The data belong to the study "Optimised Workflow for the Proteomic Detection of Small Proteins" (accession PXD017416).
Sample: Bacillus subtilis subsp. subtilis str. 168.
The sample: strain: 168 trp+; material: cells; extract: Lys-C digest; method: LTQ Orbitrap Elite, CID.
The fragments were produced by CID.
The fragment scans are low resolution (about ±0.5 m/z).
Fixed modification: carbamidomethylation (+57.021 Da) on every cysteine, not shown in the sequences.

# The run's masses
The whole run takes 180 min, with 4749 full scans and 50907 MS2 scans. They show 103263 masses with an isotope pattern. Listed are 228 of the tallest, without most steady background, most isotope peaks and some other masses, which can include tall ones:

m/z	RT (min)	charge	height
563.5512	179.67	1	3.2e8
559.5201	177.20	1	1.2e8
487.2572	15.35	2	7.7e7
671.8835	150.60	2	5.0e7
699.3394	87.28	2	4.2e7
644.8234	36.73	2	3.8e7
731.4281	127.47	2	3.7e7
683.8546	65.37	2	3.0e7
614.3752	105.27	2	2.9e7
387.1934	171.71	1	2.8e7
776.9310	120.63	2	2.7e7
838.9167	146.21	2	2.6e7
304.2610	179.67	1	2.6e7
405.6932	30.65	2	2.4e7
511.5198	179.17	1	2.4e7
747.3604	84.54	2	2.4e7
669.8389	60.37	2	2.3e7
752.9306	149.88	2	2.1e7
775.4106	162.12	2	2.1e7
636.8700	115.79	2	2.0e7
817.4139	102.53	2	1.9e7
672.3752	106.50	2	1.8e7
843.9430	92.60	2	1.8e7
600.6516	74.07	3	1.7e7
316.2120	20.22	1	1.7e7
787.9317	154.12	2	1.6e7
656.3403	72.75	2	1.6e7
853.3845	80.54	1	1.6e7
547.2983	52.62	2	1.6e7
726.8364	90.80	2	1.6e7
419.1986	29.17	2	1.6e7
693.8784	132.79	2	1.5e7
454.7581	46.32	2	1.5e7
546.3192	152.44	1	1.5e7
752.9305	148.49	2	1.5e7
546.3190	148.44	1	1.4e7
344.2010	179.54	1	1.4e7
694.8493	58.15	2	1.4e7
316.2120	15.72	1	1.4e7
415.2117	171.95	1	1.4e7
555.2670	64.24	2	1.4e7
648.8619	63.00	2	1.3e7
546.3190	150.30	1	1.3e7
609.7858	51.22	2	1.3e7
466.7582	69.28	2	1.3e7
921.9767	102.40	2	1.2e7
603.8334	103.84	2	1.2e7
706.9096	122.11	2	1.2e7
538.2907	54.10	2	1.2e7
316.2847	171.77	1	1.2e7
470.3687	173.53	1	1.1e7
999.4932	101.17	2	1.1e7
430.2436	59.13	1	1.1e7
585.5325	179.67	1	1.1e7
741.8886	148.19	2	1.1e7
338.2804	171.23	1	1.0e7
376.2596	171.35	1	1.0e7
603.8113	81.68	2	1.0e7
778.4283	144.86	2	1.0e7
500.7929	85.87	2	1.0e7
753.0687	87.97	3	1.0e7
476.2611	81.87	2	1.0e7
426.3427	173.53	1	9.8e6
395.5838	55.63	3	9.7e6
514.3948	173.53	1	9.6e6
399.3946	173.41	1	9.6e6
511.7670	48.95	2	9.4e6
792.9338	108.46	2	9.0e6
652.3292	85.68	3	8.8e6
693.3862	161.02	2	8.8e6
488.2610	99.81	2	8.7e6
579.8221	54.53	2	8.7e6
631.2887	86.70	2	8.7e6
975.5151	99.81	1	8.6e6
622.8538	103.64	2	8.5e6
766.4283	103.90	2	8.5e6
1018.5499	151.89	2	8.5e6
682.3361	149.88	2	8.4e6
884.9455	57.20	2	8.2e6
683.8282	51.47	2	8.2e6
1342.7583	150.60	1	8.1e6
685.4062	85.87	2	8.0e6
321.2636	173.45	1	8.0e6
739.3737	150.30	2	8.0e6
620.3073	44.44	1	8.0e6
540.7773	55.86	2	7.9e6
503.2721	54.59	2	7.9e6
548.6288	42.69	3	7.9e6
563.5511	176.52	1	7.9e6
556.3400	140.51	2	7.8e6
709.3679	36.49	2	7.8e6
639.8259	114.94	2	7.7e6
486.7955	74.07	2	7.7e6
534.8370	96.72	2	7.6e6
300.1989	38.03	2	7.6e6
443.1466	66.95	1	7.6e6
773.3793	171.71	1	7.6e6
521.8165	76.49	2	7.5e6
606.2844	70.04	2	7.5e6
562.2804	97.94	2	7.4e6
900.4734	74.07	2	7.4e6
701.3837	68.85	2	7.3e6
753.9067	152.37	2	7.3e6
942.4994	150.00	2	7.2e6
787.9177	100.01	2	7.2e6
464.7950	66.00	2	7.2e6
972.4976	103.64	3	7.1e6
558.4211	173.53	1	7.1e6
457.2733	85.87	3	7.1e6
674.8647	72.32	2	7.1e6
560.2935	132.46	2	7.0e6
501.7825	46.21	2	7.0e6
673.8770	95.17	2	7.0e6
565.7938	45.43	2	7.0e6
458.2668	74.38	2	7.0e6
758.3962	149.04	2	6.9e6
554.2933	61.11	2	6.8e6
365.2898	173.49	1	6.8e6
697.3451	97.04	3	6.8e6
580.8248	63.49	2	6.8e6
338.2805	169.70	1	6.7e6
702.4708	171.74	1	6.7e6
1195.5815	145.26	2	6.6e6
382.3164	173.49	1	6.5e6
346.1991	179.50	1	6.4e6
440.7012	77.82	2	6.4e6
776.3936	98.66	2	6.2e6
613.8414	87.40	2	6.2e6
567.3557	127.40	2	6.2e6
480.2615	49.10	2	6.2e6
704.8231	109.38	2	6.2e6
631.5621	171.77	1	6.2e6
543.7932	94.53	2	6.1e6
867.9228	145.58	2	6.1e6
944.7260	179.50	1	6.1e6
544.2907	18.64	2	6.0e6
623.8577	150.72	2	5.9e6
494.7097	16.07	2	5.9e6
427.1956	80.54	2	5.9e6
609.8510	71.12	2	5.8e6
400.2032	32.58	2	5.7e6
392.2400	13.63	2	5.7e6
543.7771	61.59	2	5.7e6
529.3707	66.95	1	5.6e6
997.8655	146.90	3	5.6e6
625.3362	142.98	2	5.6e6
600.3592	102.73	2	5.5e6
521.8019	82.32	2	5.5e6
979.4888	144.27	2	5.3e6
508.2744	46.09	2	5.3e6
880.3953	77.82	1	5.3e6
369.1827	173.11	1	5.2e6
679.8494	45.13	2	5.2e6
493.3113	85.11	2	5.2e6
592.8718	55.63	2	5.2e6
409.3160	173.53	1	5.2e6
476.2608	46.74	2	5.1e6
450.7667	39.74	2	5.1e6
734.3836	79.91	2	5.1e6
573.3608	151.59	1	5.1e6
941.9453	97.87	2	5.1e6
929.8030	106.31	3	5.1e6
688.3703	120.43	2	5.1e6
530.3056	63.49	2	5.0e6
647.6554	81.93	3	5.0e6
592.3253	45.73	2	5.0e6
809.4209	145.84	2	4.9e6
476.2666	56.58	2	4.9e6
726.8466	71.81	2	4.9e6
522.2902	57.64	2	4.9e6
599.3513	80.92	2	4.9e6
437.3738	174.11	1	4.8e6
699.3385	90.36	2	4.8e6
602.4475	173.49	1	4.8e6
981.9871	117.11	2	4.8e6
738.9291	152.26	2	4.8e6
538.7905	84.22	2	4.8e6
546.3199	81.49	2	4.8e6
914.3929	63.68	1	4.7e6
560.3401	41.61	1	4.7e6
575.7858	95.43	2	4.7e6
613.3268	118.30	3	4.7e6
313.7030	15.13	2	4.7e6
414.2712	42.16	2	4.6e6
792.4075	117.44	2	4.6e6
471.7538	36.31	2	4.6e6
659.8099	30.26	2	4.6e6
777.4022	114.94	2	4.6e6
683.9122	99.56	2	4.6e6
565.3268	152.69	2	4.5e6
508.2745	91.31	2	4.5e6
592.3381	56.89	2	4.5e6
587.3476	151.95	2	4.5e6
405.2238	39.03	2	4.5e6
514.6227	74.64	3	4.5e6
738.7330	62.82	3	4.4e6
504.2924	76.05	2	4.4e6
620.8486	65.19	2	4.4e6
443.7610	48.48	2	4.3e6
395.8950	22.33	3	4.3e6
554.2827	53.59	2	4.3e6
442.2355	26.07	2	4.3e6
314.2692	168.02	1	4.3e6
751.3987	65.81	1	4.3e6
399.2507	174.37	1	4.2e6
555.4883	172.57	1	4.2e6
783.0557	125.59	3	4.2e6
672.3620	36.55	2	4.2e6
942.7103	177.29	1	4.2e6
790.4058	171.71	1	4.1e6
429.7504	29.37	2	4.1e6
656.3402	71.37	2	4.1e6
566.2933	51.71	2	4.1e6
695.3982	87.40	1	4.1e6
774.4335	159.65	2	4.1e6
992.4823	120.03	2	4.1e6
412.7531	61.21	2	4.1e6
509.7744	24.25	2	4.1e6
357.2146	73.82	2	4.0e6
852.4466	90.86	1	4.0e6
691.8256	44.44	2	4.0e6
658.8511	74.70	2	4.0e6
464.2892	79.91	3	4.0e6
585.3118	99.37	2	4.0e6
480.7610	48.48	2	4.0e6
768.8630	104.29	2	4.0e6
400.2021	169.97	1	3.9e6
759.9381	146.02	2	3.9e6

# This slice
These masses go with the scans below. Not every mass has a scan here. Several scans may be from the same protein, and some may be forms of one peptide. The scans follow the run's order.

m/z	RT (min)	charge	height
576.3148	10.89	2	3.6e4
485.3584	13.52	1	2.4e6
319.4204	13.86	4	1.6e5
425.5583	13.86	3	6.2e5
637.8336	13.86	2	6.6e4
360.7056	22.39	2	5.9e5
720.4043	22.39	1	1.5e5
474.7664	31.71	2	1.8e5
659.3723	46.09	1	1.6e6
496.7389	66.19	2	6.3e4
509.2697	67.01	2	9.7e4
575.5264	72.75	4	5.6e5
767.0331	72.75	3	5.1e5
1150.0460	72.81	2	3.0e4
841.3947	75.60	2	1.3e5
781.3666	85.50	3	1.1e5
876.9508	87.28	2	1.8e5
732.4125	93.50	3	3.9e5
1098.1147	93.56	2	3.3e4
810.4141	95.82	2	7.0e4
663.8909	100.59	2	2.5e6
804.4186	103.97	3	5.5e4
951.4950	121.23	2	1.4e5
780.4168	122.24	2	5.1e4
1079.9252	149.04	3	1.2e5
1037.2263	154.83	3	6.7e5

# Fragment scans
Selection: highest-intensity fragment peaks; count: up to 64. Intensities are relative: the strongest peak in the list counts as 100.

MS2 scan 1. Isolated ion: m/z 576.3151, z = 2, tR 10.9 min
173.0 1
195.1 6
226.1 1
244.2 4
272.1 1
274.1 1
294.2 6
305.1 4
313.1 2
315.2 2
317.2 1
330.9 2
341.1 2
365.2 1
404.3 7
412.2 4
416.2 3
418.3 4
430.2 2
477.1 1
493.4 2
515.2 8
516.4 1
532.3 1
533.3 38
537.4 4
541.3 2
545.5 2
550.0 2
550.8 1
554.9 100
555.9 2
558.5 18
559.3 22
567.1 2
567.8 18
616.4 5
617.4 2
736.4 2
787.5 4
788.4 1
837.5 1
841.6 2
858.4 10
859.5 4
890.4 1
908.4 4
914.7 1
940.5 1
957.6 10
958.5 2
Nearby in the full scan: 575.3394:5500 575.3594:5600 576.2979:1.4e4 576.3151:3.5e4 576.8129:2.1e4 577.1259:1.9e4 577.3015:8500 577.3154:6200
Possible sequences:
- GHVAK[Carbamyl]AETAPK 0.90
Ion assignments: 244.2: y2, 315.2: y3, 416.2: y4, 616.4: y6, 787.5: y7, 858.4: y8, 957.6: y9, 195.1: b2, 294.2: b3, 736.4: b7, 908.4: b9, 617.4: y6 13C, 788.4: y7 13C, 859.5: y8 13C, 958.5: y9 13C

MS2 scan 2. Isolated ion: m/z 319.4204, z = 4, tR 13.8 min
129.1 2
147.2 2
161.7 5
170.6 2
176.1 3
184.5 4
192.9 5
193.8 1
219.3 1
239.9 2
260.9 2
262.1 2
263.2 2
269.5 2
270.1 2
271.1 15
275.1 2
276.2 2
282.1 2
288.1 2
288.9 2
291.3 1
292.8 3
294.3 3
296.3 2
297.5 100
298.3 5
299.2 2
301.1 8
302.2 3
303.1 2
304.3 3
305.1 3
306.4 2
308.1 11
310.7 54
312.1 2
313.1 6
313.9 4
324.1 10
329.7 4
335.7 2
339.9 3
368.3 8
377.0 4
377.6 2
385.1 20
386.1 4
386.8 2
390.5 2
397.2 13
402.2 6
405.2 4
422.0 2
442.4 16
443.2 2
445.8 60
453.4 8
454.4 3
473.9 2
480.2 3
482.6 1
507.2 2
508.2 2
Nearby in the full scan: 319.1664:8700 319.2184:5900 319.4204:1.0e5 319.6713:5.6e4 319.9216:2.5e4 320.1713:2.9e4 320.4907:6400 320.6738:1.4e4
Possible sequences:
- RNNPDRVEFK 0.98
Ion assignments: 397.2: y6++, 445.8: y7++, 297.5: y7+++, 271.1: b2, 385.1: b3, 386.1: b3 13C

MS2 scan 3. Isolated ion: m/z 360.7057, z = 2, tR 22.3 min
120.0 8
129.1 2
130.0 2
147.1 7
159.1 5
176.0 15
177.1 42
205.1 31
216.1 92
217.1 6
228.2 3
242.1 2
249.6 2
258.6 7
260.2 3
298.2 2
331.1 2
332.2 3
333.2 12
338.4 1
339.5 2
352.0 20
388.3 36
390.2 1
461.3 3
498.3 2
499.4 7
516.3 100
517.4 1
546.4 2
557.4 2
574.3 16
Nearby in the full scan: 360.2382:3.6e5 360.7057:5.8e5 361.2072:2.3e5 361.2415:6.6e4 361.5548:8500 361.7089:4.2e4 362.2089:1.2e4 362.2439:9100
Possible sequences:
- GFQGAIK 0.99
Ion assignments: 147.1: y1, 260.2: y2, 388.3: y4, 516.3: y5, 258.6: y5++, 332.2: y6++, 205.1: b2, 333.2: b3, 390.2: b4, 461.3: b5, 574.3: b6, 129.1: y1-H2O, 130.0: y1-NH3, 177.1: a2, 546.4: a6, 352.0: parent-H2O++, 120.0: imm F, 517.4: y5 13C

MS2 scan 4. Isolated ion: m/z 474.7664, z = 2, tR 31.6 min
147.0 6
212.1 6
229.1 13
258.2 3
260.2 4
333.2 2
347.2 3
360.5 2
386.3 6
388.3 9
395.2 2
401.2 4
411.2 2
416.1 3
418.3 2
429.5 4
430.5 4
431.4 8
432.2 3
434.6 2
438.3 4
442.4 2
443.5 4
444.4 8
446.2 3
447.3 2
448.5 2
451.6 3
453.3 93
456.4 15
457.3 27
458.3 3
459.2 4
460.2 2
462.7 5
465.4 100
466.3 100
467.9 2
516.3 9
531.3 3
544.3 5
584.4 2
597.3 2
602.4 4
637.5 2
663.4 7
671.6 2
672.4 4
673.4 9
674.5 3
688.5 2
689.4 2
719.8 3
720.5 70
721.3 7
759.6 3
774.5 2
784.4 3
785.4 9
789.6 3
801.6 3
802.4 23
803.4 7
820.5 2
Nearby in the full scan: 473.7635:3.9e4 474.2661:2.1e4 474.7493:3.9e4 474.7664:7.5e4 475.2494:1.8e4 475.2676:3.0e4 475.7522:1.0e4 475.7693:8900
Relative to scan 3, the neutral mass is about 228.12 Da heavier. Shared peaks include scan 3's y2, y4 and y5. Moved by the same mass: that scan's b5 to 689.4 (b7 here), b6 to 802.4 (b8 here).
Possible sequences:
- GK[Carbamyl]GFQGAIK 0.60
- [Carbamyl]-GKGFQGAIK 0.30
Ion assignments for the first candidate: 260.2: y2, 388.3: y4, 516.3: y5, 663.4: y6, 720.5: y7, 229.1: b2, 689.4: b7, 802.4: b8, 212.1: b2-NH3, 416.1: b4-NH3, 544.3: b5-NH3, 672.4: b7-NH3, 784.4: b8-H2O, 785.4: b8-NH3, 258.2: a3, 465.4: parent-H2O++, 721.3: y7 13C, 803.4: b8 13C

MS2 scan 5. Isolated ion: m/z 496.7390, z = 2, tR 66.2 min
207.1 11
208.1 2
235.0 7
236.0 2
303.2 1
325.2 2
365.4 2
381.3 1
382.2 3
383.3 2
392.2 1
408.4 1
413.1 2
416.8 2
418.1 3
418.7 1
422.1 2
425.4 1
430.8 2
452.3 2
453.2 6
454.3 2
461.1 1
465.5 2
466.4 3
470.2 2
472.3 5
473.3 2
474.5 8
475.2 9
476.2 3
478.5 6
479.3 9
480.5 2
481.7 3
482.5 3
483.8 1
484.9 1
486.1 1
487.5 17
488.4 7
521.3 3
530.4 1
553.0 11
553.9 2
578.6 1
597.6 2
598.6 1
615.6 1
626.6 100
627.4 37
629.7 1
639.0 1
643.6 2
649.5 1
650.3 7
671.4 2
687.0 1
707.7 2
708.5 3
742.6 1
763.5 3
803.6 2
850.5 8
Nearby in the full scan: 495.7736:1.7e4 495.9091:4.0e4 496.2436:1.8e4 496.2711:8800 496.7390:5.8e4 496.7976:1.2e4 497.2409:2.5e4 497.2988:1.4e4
Possible sequences:
- [Carbamyl]-VSLEENMK 0.40
Ion assignments: 521.3: y4, 650.3: y5, 763.5: y6, 382.2: y6++, 850.5: y7, 472.3: b4, 487.5: parent-H2O++, 473.3: b4 13C

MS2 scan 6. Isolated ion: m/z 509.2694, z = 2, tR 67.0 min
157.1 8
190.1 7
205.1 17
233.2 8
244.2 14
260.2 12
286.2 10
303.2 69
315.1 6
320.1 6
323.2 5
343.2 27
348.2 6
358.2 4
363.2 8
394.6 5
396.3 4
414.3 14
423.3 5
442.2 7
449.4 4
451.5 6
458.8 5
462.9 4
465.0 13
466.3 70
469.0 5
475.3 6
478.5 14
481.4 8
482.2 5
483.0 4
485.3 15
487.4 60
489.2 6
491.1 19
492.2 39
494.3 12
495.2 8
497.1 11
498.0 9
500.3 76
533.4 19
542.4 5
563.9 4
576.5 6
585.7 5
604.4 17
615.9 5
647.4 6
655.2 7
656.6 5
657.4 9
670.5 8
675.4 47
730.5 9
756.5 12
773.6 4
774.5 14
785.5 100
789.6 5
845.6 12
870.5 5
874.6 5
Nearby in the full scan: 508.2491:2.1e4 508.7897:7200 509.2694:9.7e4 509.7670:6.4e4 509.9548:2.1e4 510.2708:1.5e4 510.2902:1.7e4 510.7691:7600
Possible sequences:
- TMDDLVVPK 0.99
Ion assignments: 244.2: y2, 343.2: y3, 442.2: y4, 670.5: y6, 785.5: y7, 233.2: b2, 348.2: b3, 576.5: b5, 675.4: b6, 774.5: b7, 657.4: b6-H2O, 756.5: b7-H2O, 205.1: a2, 320.1: a3, 500.3: parent-H2O++

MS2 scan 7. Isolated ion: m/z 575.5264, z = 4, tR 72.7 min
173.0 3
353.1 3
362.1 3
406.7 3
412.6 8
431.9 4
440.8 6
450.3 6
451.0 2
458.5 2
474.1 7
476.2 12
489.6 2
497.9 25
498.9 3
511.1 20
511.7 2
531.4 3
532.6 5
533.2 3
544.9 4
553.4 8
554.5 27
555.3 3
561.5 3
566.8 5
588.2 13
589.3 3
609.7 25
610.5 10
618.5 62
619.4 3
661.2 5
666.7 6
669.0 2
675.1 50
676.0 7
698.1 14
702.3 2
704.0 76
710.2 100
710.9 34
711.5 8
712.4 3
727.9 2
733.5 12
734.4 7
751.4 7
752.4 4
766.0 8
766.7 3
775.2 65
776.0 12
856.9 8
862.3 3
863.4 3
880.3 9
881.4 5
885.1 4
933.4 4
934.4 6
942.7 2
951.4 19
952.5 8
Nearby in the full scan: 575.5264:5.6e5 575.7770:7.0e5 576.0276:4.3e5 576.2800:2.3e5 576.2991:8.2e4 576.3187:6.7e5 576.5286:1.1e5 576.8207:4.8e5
Possible sequences:
- TAENDGYEAIQLGFDDKREK 0.99
Ion assignments: 497.9: y8++, 554.5: y9++, 618.5: y10++, 675.1: y11++, 775.2: y13++, 885.1: y15++, 942.7: y16++, 733.5: y19+++, 173.0: b2, 531.4: b5, 588.2: b6, 751.4: b7, 880.3: b8, 951.4: b9, 476.2: b9++, 710.2: y12++ or y18+++, 589.3: b6 13C, 752.4: b7 13C, 881.4: b8 13C, 952.5: b9 13C

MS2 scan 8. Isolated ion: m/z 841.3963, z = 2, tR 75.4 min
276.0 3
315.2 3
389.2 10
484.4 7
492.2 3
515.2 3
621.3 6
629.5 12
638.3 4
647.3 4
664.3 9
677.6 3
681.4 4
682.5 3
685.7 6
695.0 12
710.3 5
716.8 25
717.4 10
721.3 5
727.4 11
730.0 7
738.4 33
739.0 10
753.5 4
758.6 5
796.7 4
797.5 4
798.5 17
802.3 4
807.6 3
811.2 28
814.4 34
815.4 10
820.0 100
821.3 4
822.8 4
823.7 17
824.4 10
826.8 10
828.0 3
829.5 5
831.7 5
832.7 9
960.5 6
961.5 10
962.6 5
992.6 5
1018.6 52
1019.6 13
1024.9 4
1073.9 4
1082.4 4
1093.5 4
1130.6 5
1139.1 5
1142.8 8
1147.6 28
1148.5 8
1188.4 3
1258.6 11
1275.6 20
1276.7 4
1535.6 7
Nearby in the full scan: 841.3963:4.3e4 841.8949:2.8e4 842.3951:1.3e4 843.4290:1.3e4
Possible sequences:
- [Carbamyl]-YSIQEGFSNESHLK 0.85
Ion assignments: 484.4: y4, 727.4: y6, 814.4: y7, 961.5: y8, 1018.6: y9, 1147.6: y10, 1275.6: y11, 638.3: y11++, 695.0: y12++, 738.4: y13++, 664.3: b5, 721.3: b6, 1535.6: b13, 710.3: y6-NH3, 1258.6: y11-NH3, 629.5: y11-H2O++, 276.0: b2-H2O, 389.2: b3-H2O, 647.3: b5-NH3, 832.7: parent-H2O++, 815.4: y7 13C, 962.6: y8 13C, 1019.6: y9 13C, 1148.5: y10 13C, 1276.7: y11 13C

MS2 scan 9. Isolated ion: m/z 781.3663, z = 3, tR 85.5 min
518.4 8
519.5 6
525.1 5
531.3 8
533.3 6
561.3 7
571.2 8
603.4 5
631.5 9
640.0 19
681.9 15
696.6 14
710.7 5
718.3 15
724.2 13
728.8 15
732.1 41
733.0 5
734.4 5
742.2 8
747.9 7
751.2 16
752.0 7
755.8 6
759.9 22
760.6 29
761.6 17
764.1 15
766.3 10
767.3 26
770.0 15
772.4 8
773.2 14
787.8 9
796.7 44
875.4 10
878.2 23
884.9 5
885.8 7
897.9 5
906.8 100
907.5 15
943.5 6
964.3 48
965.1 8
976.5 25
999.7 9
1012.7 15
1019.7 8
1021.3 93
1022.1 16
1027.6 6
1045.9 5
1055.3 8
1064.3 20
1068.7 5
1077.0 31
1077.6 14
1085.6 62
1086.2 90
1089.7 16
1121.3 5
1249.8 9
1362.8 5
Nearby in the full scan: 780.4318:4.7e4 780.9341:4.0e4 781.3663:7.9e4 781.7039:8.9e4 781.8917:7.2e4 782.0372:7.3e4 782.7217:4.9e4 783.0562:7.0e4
Against scan 7, this peptide measures about 43.00 Da heavier. The peaks in common include that scan's b7. Moved by the same mass, divided by the ion's charge: that scan's y10++ to 640.0, y11++ to 696.6, y13++ to 796.7, y15++ to 906.8, y16++ to 964.3.
Possible sequences:
- TAENDGYEAIQLGFDDKREK[Carbamyl] 0.55
- TAENDGYEAIQLGFDDK[Carbamyl]REK 0.25
Ion assignments for the first candidate: 603.4: y4, 718.3: y5, 640.0: y10++, 696.6: y11++, 732.1: y12++, 796.7: y13++, 878.2: y14++, 906.8: y15++, 964.3: y16++, 1021.3: y17++, 1085.6: y18++, 724.2: y18+++, 1121.3: y19++, 751.2: b7, 1064.3: b10, 681.9: b13++, 1077.0: b19++, 531.3: b5 or y13+++, 752.0: b7 13C

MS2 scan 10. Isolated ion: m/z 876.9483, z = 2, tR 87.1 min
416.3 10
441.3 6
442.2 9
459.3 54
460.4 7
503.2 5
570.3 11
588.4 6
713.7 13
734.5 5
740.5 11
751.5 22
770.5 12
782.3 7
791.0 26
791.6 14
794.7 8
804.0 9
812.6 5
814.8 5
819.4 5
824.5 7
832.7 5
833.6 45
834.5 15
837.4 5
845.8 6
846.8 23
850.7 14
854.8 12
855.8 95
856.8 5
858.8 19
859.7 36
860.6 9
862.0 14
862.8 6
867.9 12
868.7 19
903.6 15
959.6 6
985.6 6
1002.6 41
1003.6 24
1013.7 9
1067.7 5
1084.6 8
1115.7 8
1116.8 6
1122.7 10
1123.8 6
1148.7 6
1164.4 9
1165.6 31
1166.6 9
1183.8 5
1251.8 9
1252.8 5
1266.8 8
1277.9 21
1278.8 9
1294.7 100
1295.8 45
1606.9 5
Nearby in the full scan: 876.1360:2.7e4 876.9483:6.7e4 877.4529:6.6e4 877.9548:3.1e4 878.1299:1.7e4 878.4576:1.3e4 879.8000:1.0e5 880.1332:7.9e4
Possible sequences:
- [Carbamyl]-EGLARVAYVYEPNTK 0.80
Ion assignments: 459.3: y4, 588.4: y5, 751.5: y6, 850.7: y7, 1013.7: y8, 1084.6: y9, 1183.8: y10, 791.0: y14++, 570.3: b5, 740.5: b7, 903.6: b8, 1002.6: b9, 1165.6: b10, 1294.7: b11, 1606.9: b14, 804.0: b14++, 441.3: y4-H2O, 442.2: y4-NH3, 734.5: y6-NH3, 1067.7: y9-NH3, 985.6: b9-NH3, 1148.7: b10-NH3, 867.9: parent-H2O++, 460.4: y4 13C, 1003.6: b9 13C, 1166.6: b10 13C, 1295.8: b11 13C

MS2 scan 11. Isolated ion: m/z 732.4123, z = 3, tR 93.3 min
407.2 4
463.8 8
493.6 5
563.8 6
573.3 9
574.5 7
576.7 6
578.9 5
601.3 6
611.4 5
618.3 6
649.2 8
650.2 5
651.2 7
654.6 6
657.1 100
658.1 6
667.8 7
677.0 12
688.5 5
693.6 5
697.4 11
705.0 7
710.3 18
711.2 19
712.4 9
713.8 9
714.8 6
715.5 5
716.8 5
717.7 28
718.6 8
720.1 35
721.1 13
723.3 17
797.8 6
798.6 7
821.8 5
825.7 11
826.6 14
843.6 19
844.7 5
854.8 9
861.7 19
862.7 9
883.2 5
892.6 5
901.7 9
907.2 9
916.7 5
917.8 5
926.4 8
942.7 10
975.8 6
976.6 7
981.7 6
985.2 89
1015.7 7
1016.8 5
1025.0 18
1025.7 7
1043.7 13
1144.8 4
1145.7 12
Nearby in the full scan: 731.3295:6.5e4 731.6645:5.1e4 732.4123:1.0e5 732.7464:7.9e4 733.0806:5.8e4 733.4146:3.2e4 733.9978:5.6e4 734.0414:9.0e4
Possible sequences:
- LLPGRMGGEQITVQNLEIVK 0.99
Ion assignments: 601.3: y5, 715.5: y6, 843.6: y7, 942.7: y8, 1043.7: y9, 578.9: y10++, 985.2: y18++, 657.1: y18+++, 677.0: b13++, 854.8: b16++, 1025.0: b19++, 697.4: y6-H2O or a7, 844.7: y7 13C

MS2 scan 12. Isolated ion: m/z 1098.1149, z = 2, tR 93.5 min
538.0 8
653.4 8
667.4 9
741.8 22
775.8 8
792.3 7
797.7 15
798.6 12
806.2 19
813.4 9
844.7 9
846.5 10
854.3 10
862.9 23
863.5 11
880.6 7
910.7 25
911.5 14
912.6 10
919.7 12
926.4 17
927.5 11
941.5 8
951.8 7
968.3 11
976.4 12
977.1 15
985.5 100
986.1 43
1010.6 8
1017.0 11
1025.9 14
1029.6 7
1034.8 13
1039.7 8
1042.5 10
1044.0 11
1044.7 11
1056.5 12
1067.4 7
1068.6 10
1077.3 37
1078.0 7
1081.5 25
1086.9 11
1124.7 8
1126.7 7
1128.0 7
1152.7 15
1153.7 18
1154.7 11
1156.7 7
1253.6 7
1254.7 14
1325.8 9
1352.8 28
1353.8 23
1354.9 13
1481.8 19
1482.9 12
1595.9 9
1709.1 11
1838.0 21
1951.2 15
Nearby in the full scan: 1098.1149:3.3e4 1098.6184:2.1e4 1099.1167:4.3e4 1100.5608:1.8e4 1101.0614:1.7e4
Possible sequences:
- LLPGRMGGEQITVQNLEIVK 0.90
Ion assignments: 1156.7: y10, 985.5: y18++, 1039.7: b10, 1152.7: b11, 1253.6: b12, 1352.8: b13, 1951.2: y18-H2O, 1353.8: b13 13C

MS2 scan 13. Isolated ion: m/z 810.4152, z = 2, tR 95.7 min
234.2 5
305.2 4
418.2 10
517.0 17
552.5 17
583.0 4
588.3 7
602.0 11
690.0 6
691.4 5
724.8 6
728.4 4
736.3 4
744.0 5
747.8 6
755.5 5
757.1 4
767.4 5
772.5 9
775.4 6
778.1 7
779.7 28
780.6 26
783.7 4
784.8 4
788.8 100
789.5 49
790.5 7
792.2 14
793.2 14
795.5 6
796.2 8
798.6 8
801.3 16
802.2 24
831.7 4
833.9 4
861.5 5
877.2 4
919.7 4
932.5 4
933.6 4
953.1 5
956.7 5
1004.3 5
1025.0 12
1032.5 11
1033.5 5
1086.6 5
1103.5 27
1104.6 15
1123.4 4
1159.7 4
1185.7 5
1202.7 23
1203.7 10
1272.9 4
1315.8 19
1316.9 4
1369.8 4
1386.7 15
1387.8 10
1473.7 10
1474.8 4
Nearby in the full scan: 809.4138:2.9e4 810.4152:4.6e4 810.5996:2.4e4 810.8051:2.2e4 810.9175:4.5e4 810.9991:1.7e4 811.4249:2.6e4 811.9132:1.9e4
Possible sequences:
- [Carbamyl]-QAPRFEMEAVLASK 0.85
Ion assignments: 234.2: y2, 305.2: y3, 418.2: y4, 588.3: y6, 772.5: b6, 1032.5: b8, 517.0: b8++, 1103.5: b9, 552.5: b9++, 1202.7: b10, 602.0: b10++, 1315.8: b11, 1386.7: b12, 1473.7: b13, 755.5: b6-NH3, 1086.6: b9-NH3, 1185.7: b10-NH3, 1369.8: b12-NH3, 801.3: parent-H2O++, 1033.5: b8 13C, 1104.6: b9 13C, 1203.7: b10 13C, 1316.9: b11 13C, 1387.8: b12 13C, 1474.8: b13 13C

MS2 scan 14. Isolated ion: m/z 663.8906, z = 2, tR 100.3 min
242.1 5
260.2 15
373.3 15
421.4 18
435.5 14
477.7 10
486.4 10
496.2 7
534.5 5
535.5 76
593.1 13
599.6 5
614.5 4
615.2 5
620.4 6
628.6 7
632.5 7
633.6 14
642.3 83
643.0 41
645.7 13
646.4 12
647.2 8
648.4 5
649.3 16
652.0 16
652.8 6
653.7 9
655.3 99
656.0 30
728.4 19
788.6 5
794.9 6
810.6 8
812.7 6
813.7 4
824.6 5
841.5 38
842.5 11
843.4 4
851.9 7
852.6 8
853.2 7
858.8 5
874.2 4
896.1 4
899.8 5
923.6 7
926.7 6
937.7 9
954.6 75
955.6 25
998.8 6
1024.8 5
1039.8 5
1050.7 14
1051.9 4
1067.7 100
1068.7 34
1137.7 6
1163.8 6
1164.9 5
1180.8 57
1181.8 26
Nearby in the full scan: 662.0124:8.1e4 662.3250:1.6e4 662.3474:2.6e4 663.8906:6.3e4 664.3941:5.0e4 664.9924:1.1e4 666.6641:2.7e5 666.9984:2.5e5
Possible sequences:
- [Carbamyl]-VDAERNLLLIK 0.90
Ion assignments: 260.2: y2, 373.3: y3, 486.4: y4, 599.6: y5, 435.5: y7++, 998.8: y8, 535.5: y9++, 593.1: y10++, 728.4: b6, 841.5: b7, 421.4: b7++, 954.6: b8, 1067.7: b9, 1180.8: b10, 852.6: y7-NH3, 824.6: b7-NH3, 1050.7: b9-NH3, 1163.8: b10-NH3, 655.3: parent-H2O++, 842.5: b7 13C, 955.6: b8 13C, 1068.7: b9 13C, 1164.9: b10-NH3 13C, 1181.8: b10 13C

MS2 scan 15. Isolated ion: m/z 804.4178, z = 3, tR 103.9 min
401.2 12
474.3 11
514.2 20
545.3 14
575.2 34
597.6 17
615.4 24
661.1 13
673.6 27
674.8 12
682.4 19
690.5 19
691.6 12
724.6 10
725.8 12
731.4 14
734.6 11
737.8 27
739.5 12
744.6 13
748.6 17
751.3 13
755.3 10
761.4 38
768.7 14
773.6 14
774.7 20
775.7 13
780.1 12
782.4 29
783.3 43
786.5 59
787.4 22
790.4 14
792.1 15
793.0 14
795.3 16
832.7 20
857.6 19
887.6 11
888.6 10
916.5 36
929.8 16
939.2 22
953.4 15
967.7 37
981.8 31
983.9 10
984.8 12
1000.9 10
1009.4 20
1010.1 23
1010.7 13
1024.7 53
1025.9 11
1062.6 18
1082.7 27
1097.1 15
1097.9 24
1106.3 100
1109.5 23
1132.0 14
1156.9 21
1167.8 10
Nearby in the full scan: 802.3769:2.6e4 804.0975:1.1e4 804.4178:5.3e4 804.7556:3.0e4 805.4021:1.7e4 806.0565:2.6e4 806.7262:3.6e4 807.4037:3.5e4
Possible sequences:
- VTYNGNVDTVRYLLIDTPETK 0.99
Ion assignments: 474.3: y4, 575.2: y5, 690.5: y6, 916.5: y8, 724.6: y12++, 832.7: y14++, 939.2: y16++, 967.7: y17++, 1024.7: y18++, 1106.3: y19++, 1156.9: y20++, 1082.7: b19++, 748.6: b13++ or b7

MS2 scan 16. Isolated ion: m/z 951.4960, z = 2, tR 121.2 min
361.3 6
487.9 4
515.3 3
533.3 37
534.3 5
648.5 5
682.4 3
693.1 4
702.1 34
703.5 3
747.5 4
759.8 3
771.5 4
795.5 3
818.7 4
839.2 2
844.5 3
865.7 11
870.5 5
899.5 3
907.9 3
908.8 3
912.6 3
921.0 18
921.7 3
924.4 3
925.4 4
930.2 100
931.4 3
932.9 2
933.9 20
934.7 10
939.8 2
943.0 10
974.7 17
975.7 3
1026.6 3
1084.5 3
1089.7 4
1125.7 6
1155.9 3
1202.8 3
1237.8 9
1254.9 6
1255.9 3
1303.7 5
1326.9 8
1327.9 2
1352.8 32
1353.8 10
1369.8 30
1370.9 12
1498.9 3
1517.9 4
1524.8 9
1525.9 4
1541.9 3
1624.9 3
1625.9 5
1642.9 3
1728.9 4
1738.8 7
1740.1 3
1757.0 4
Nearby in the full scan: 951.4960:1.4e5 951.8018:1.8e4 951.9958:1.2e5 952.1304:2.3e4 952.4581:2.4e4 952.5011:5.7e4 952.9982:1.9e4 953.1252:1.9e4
Possible sequences:
- [Carbamyl]-ELVDVTLDRAVDGDTIK 0.85
Ion assignments: 361.3: y3, 533.3: y5, 648.5: y6, 747.5: y7, 974.7: y9, 487.9: y9++, 1089.7: y10, 1202.8: y11, 1303.7: y12, 702.1: y13++, 1517.9: y14, 865.7: y16++, 1155.9: b10, 1254.9: b11, 1369.8: b12, 1541.9: b14, 1642.9: b15, 515.3: y5-H2O, 682.4: b6-H2O, 795.5: b7-H2O, 1237.8: b11-NH3, 1352.8: b12-NH3, 1524.8: b14-NH3, 1624.9: b15-H2O, 1625.9: b15-NH3, 534.3: y5 13C, 975.7: y9 13C, 1255.9: b11 13C, 1353.8: b12-NH3 13C, 1370.9: b12 13C, 1525.9: b14-NH3 13C

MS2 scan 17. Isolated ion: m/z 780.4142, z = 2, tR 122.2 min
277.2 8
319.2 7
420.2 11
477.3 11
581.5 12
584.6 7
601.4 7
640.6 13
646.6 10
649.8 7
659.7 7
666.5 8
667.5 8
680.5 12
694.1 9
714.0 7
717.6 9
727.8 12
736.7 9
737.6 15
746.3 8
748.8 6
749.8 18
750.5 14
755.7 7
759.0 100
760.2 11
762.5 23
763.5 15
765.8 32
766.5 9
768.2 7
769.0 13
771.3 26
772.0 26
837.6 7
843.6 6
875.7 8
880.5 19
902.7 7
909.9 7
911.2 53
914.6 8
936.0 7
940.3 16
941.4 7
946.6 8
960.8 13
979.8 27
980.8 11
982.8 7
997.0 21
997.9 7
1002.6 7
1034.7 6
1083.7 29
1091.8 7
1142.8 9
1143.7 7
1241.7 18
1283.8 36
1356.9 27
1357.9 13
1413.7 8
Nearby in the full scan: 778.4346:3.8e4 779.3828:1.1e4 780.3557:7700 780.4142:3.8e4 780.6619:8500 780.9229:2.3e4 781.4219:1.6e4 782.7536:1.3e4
Possible sequences:
- [Carbamyl]-YGRLLAYVYVDGK 0.60
Ion assignments: 319.2: y3, 581.5: y5, 680.5: y6, 843.6: y7, 914.6: y8, 420.2: b3, 646.6: b5, 717.6: b6, 880.5: b7, 979.8: b8, 1142.8: b9, 1241.7: b10, 1356.9: b11, 1413.7: b12, 771.3: parent-H2O++, 980.8: b8 13C, 1143.7: b9 13C, 1357.9: b11 13C

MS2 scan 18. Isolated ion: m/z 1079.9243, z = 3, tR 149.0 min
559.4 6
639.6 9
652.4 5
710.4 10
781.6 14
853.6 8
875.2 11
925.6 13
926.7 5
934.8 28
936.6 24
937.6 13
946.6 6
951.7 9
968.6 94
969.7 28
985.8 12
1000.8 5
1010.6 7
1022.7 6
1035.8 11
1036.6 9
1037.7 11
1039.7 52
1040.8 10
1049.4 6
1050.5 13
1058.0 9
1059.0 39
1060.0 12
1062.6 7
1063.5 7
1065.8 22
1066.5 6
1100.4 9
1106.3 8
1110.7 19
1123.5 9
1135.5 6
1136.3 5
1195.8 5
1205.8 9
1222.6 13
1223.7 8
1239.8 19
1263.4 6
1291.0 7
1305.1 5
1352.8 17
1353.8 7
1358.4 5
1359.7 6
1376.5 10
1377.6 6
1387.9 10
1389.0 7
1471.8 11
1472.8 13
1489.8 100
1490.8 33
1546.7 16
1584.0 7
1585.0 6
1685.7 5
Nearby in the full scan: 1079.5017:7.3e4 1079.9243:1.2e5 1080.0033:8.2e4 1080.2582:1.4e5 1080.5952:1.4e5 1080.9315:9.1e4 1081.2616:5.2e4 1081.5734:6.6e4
Possible sequences:
- IGMTQVFAENGDLIPVTVIEAAPNVVLQK[Carbamyl]K 0.40
Ion assignments: 559.4: y4, 968.6: y8, 1039.7: y9, 1110.7: y10, 1239.8: y11, 1352.8: y12, 875.2: y16++, 1195.8: y22++, 1376.5: b13, 1489.8: b14, 1100.4: b21++, 1135.5: b22++, 1546.7: b29++, 853.6: y7-H2O, 951.7: y8-NH3, 1359.7: b13-NH3, 1471.8: b14-H2O, 1472.8: b14-NH3, 934.8: b18-H2O++, 1387.9: b27-H2O++, 1063.5: a10, 969.7: y8 13C, 1040.8: y9 13C, 1353.8: y12 13C, 1377.6: b13 13C, 1490.8: b14 13C

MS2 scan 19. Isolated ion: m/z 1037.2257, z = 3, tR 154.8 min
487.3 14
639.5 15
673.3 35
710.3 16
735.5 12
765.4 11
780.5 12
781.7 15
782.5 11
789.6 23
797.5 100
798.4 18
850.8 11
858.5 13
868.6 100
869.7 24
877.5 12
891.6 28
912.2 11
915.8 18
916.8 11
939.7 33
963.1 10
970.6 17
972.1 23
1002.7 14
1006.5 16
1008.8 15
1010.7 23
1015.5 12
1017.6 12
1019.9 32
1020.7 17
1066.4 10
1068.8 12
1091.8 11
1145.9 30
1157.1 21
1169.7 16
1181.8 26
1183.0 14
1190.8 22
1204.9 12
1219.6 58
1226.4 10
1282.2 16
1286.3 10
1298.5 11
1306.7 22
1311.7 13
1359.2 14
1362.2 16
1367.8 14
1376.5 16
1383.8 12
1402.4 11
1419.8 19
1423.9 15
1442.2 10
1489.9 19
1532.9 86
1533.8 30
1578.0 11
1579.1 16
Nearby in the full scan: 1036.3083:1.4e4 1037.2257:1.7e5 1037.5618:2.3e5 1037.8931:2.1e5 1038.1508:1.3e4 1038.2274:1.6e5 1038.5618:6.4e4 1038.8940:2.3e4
Possible sequences:
- [Carbamyl]-IGMTQVFAENGDLIPVTVIEAAPNVVLQK 0.85
Ion assignments: 797.5: y7, 868.6: y8, 939.7: y9, 1068.8: y10, 1181.8: y11, 1578.0: y15, 789.6: y15++, 1145.9: y22++, 1219.6: y23++, 673.3: b6, 891.6: b8, 1306.7: b12, 1419.8: b13, 1532.9: b14, 915.8: b17++, 1157.1: b22++, 780.5: y7-NH3 or y15-H2O++, 798.4: y7 13C, 869.7: y8 13C, 1183.0: y11 13C, 1533.8: b14 13C

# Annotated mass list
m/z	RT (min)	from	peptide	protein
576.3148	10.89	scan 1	GHVAK[Carbamyl]AETAPK	rplC
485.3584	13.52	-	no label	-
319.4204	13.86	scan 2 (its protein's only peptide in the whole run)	RNNPDRVEFK	rpmGA (rests on one peptide)
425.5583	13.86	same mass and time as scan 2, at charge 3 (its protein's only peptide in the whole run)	RNNPDRVEFK	rpmGA (rests on one peptide)
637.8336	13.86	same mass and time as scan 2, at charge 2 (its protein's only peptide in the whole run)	RNNPDRVEFK	rpmGA (rests on one peptide)
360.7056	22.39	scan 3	GFQGAIK	rplC
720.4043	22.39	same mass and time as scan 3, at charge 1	GFQGAIK	rplC
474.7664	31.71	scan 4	GK[Carbamyl]GFQGAIK (site uncertain)	rplC
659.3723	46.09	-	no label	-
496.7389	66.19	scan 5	[Carbamyl]-VSLEENMK (only a guess)	ykuU, if the peptide is right
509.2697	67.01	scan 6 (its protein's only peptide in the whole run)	TMDDLVVPK	yxiS (rests on one peptide)
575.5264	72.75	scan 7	TAENDGYEAIQLGFDDKREK	rplC
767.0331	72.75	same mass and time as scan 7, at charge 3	TAENDGYEAIQLGFDDKREK	rplC
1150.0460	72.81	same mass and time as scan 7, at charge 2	TAENDGYEAIQLGFDDKREK	rplC
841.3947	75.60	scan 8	[Carbamyl]-YSIQEGFSNESHLK	yvdD
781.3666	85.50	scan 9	TAENDGYEAIQLGFDDKREK[Carbamyl] (site uncertain)	rplC
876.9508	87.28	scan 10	[Carbamyl]-EGLARVAYVYEPNTK (uncertain)	yokF (or a close relative), if the peptide is right
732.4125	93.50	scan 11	LLPGRMGGEQITVQNLEIVK	rplC
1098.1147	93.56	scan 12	LLPGRMGGEQITVQNLEIVK	rplC
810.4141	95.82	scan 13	[Carbamyl]-QAPRFEMEAVLASK	ykuU
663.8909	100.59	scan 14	[Carbamyl]-VDAERNLLLIK	rplC
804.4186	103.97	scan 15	VTYNGNVDTVRYLLIDTPETK	yokF
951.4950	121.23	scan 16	[Carbamyl]-ELVDVTLDRAVDGDTIK	yokF
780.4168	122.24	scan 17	[Carbamyl]-YGRLLAYVYVDGK (uncertain)	yokF (or a close relative), if the peptide is right
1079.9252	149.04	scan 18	IGMTQVFAENGDLIPVTVIEAAPNVVLQK[Carbamyl]K (only a guess)	rplC, if the peptide is right
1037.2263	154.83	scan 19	[Carbamyl]-IGMTQVFAENGDLIPVTVIEAAPNVVLQK	rplC

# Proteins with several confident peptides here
- Scans 1, 3, 4, 7, 9, 11, 12, 14 and 19: 7 peptides of Large ribosomal subunit protein uL3 (rplC, P42920). These scans cover residues 10-38, 40-59, 67-77, 116-124 and 159-189 of its 209 residues. Scan 18 may belong here too.
- Scans 15 and 16: 2 peptides of SPbeta prophage-derived endonuclease YokF (yokF, O32001). These scans cover residues 66-103 of its 296 residues. Scans 10 and 17 may belong here too.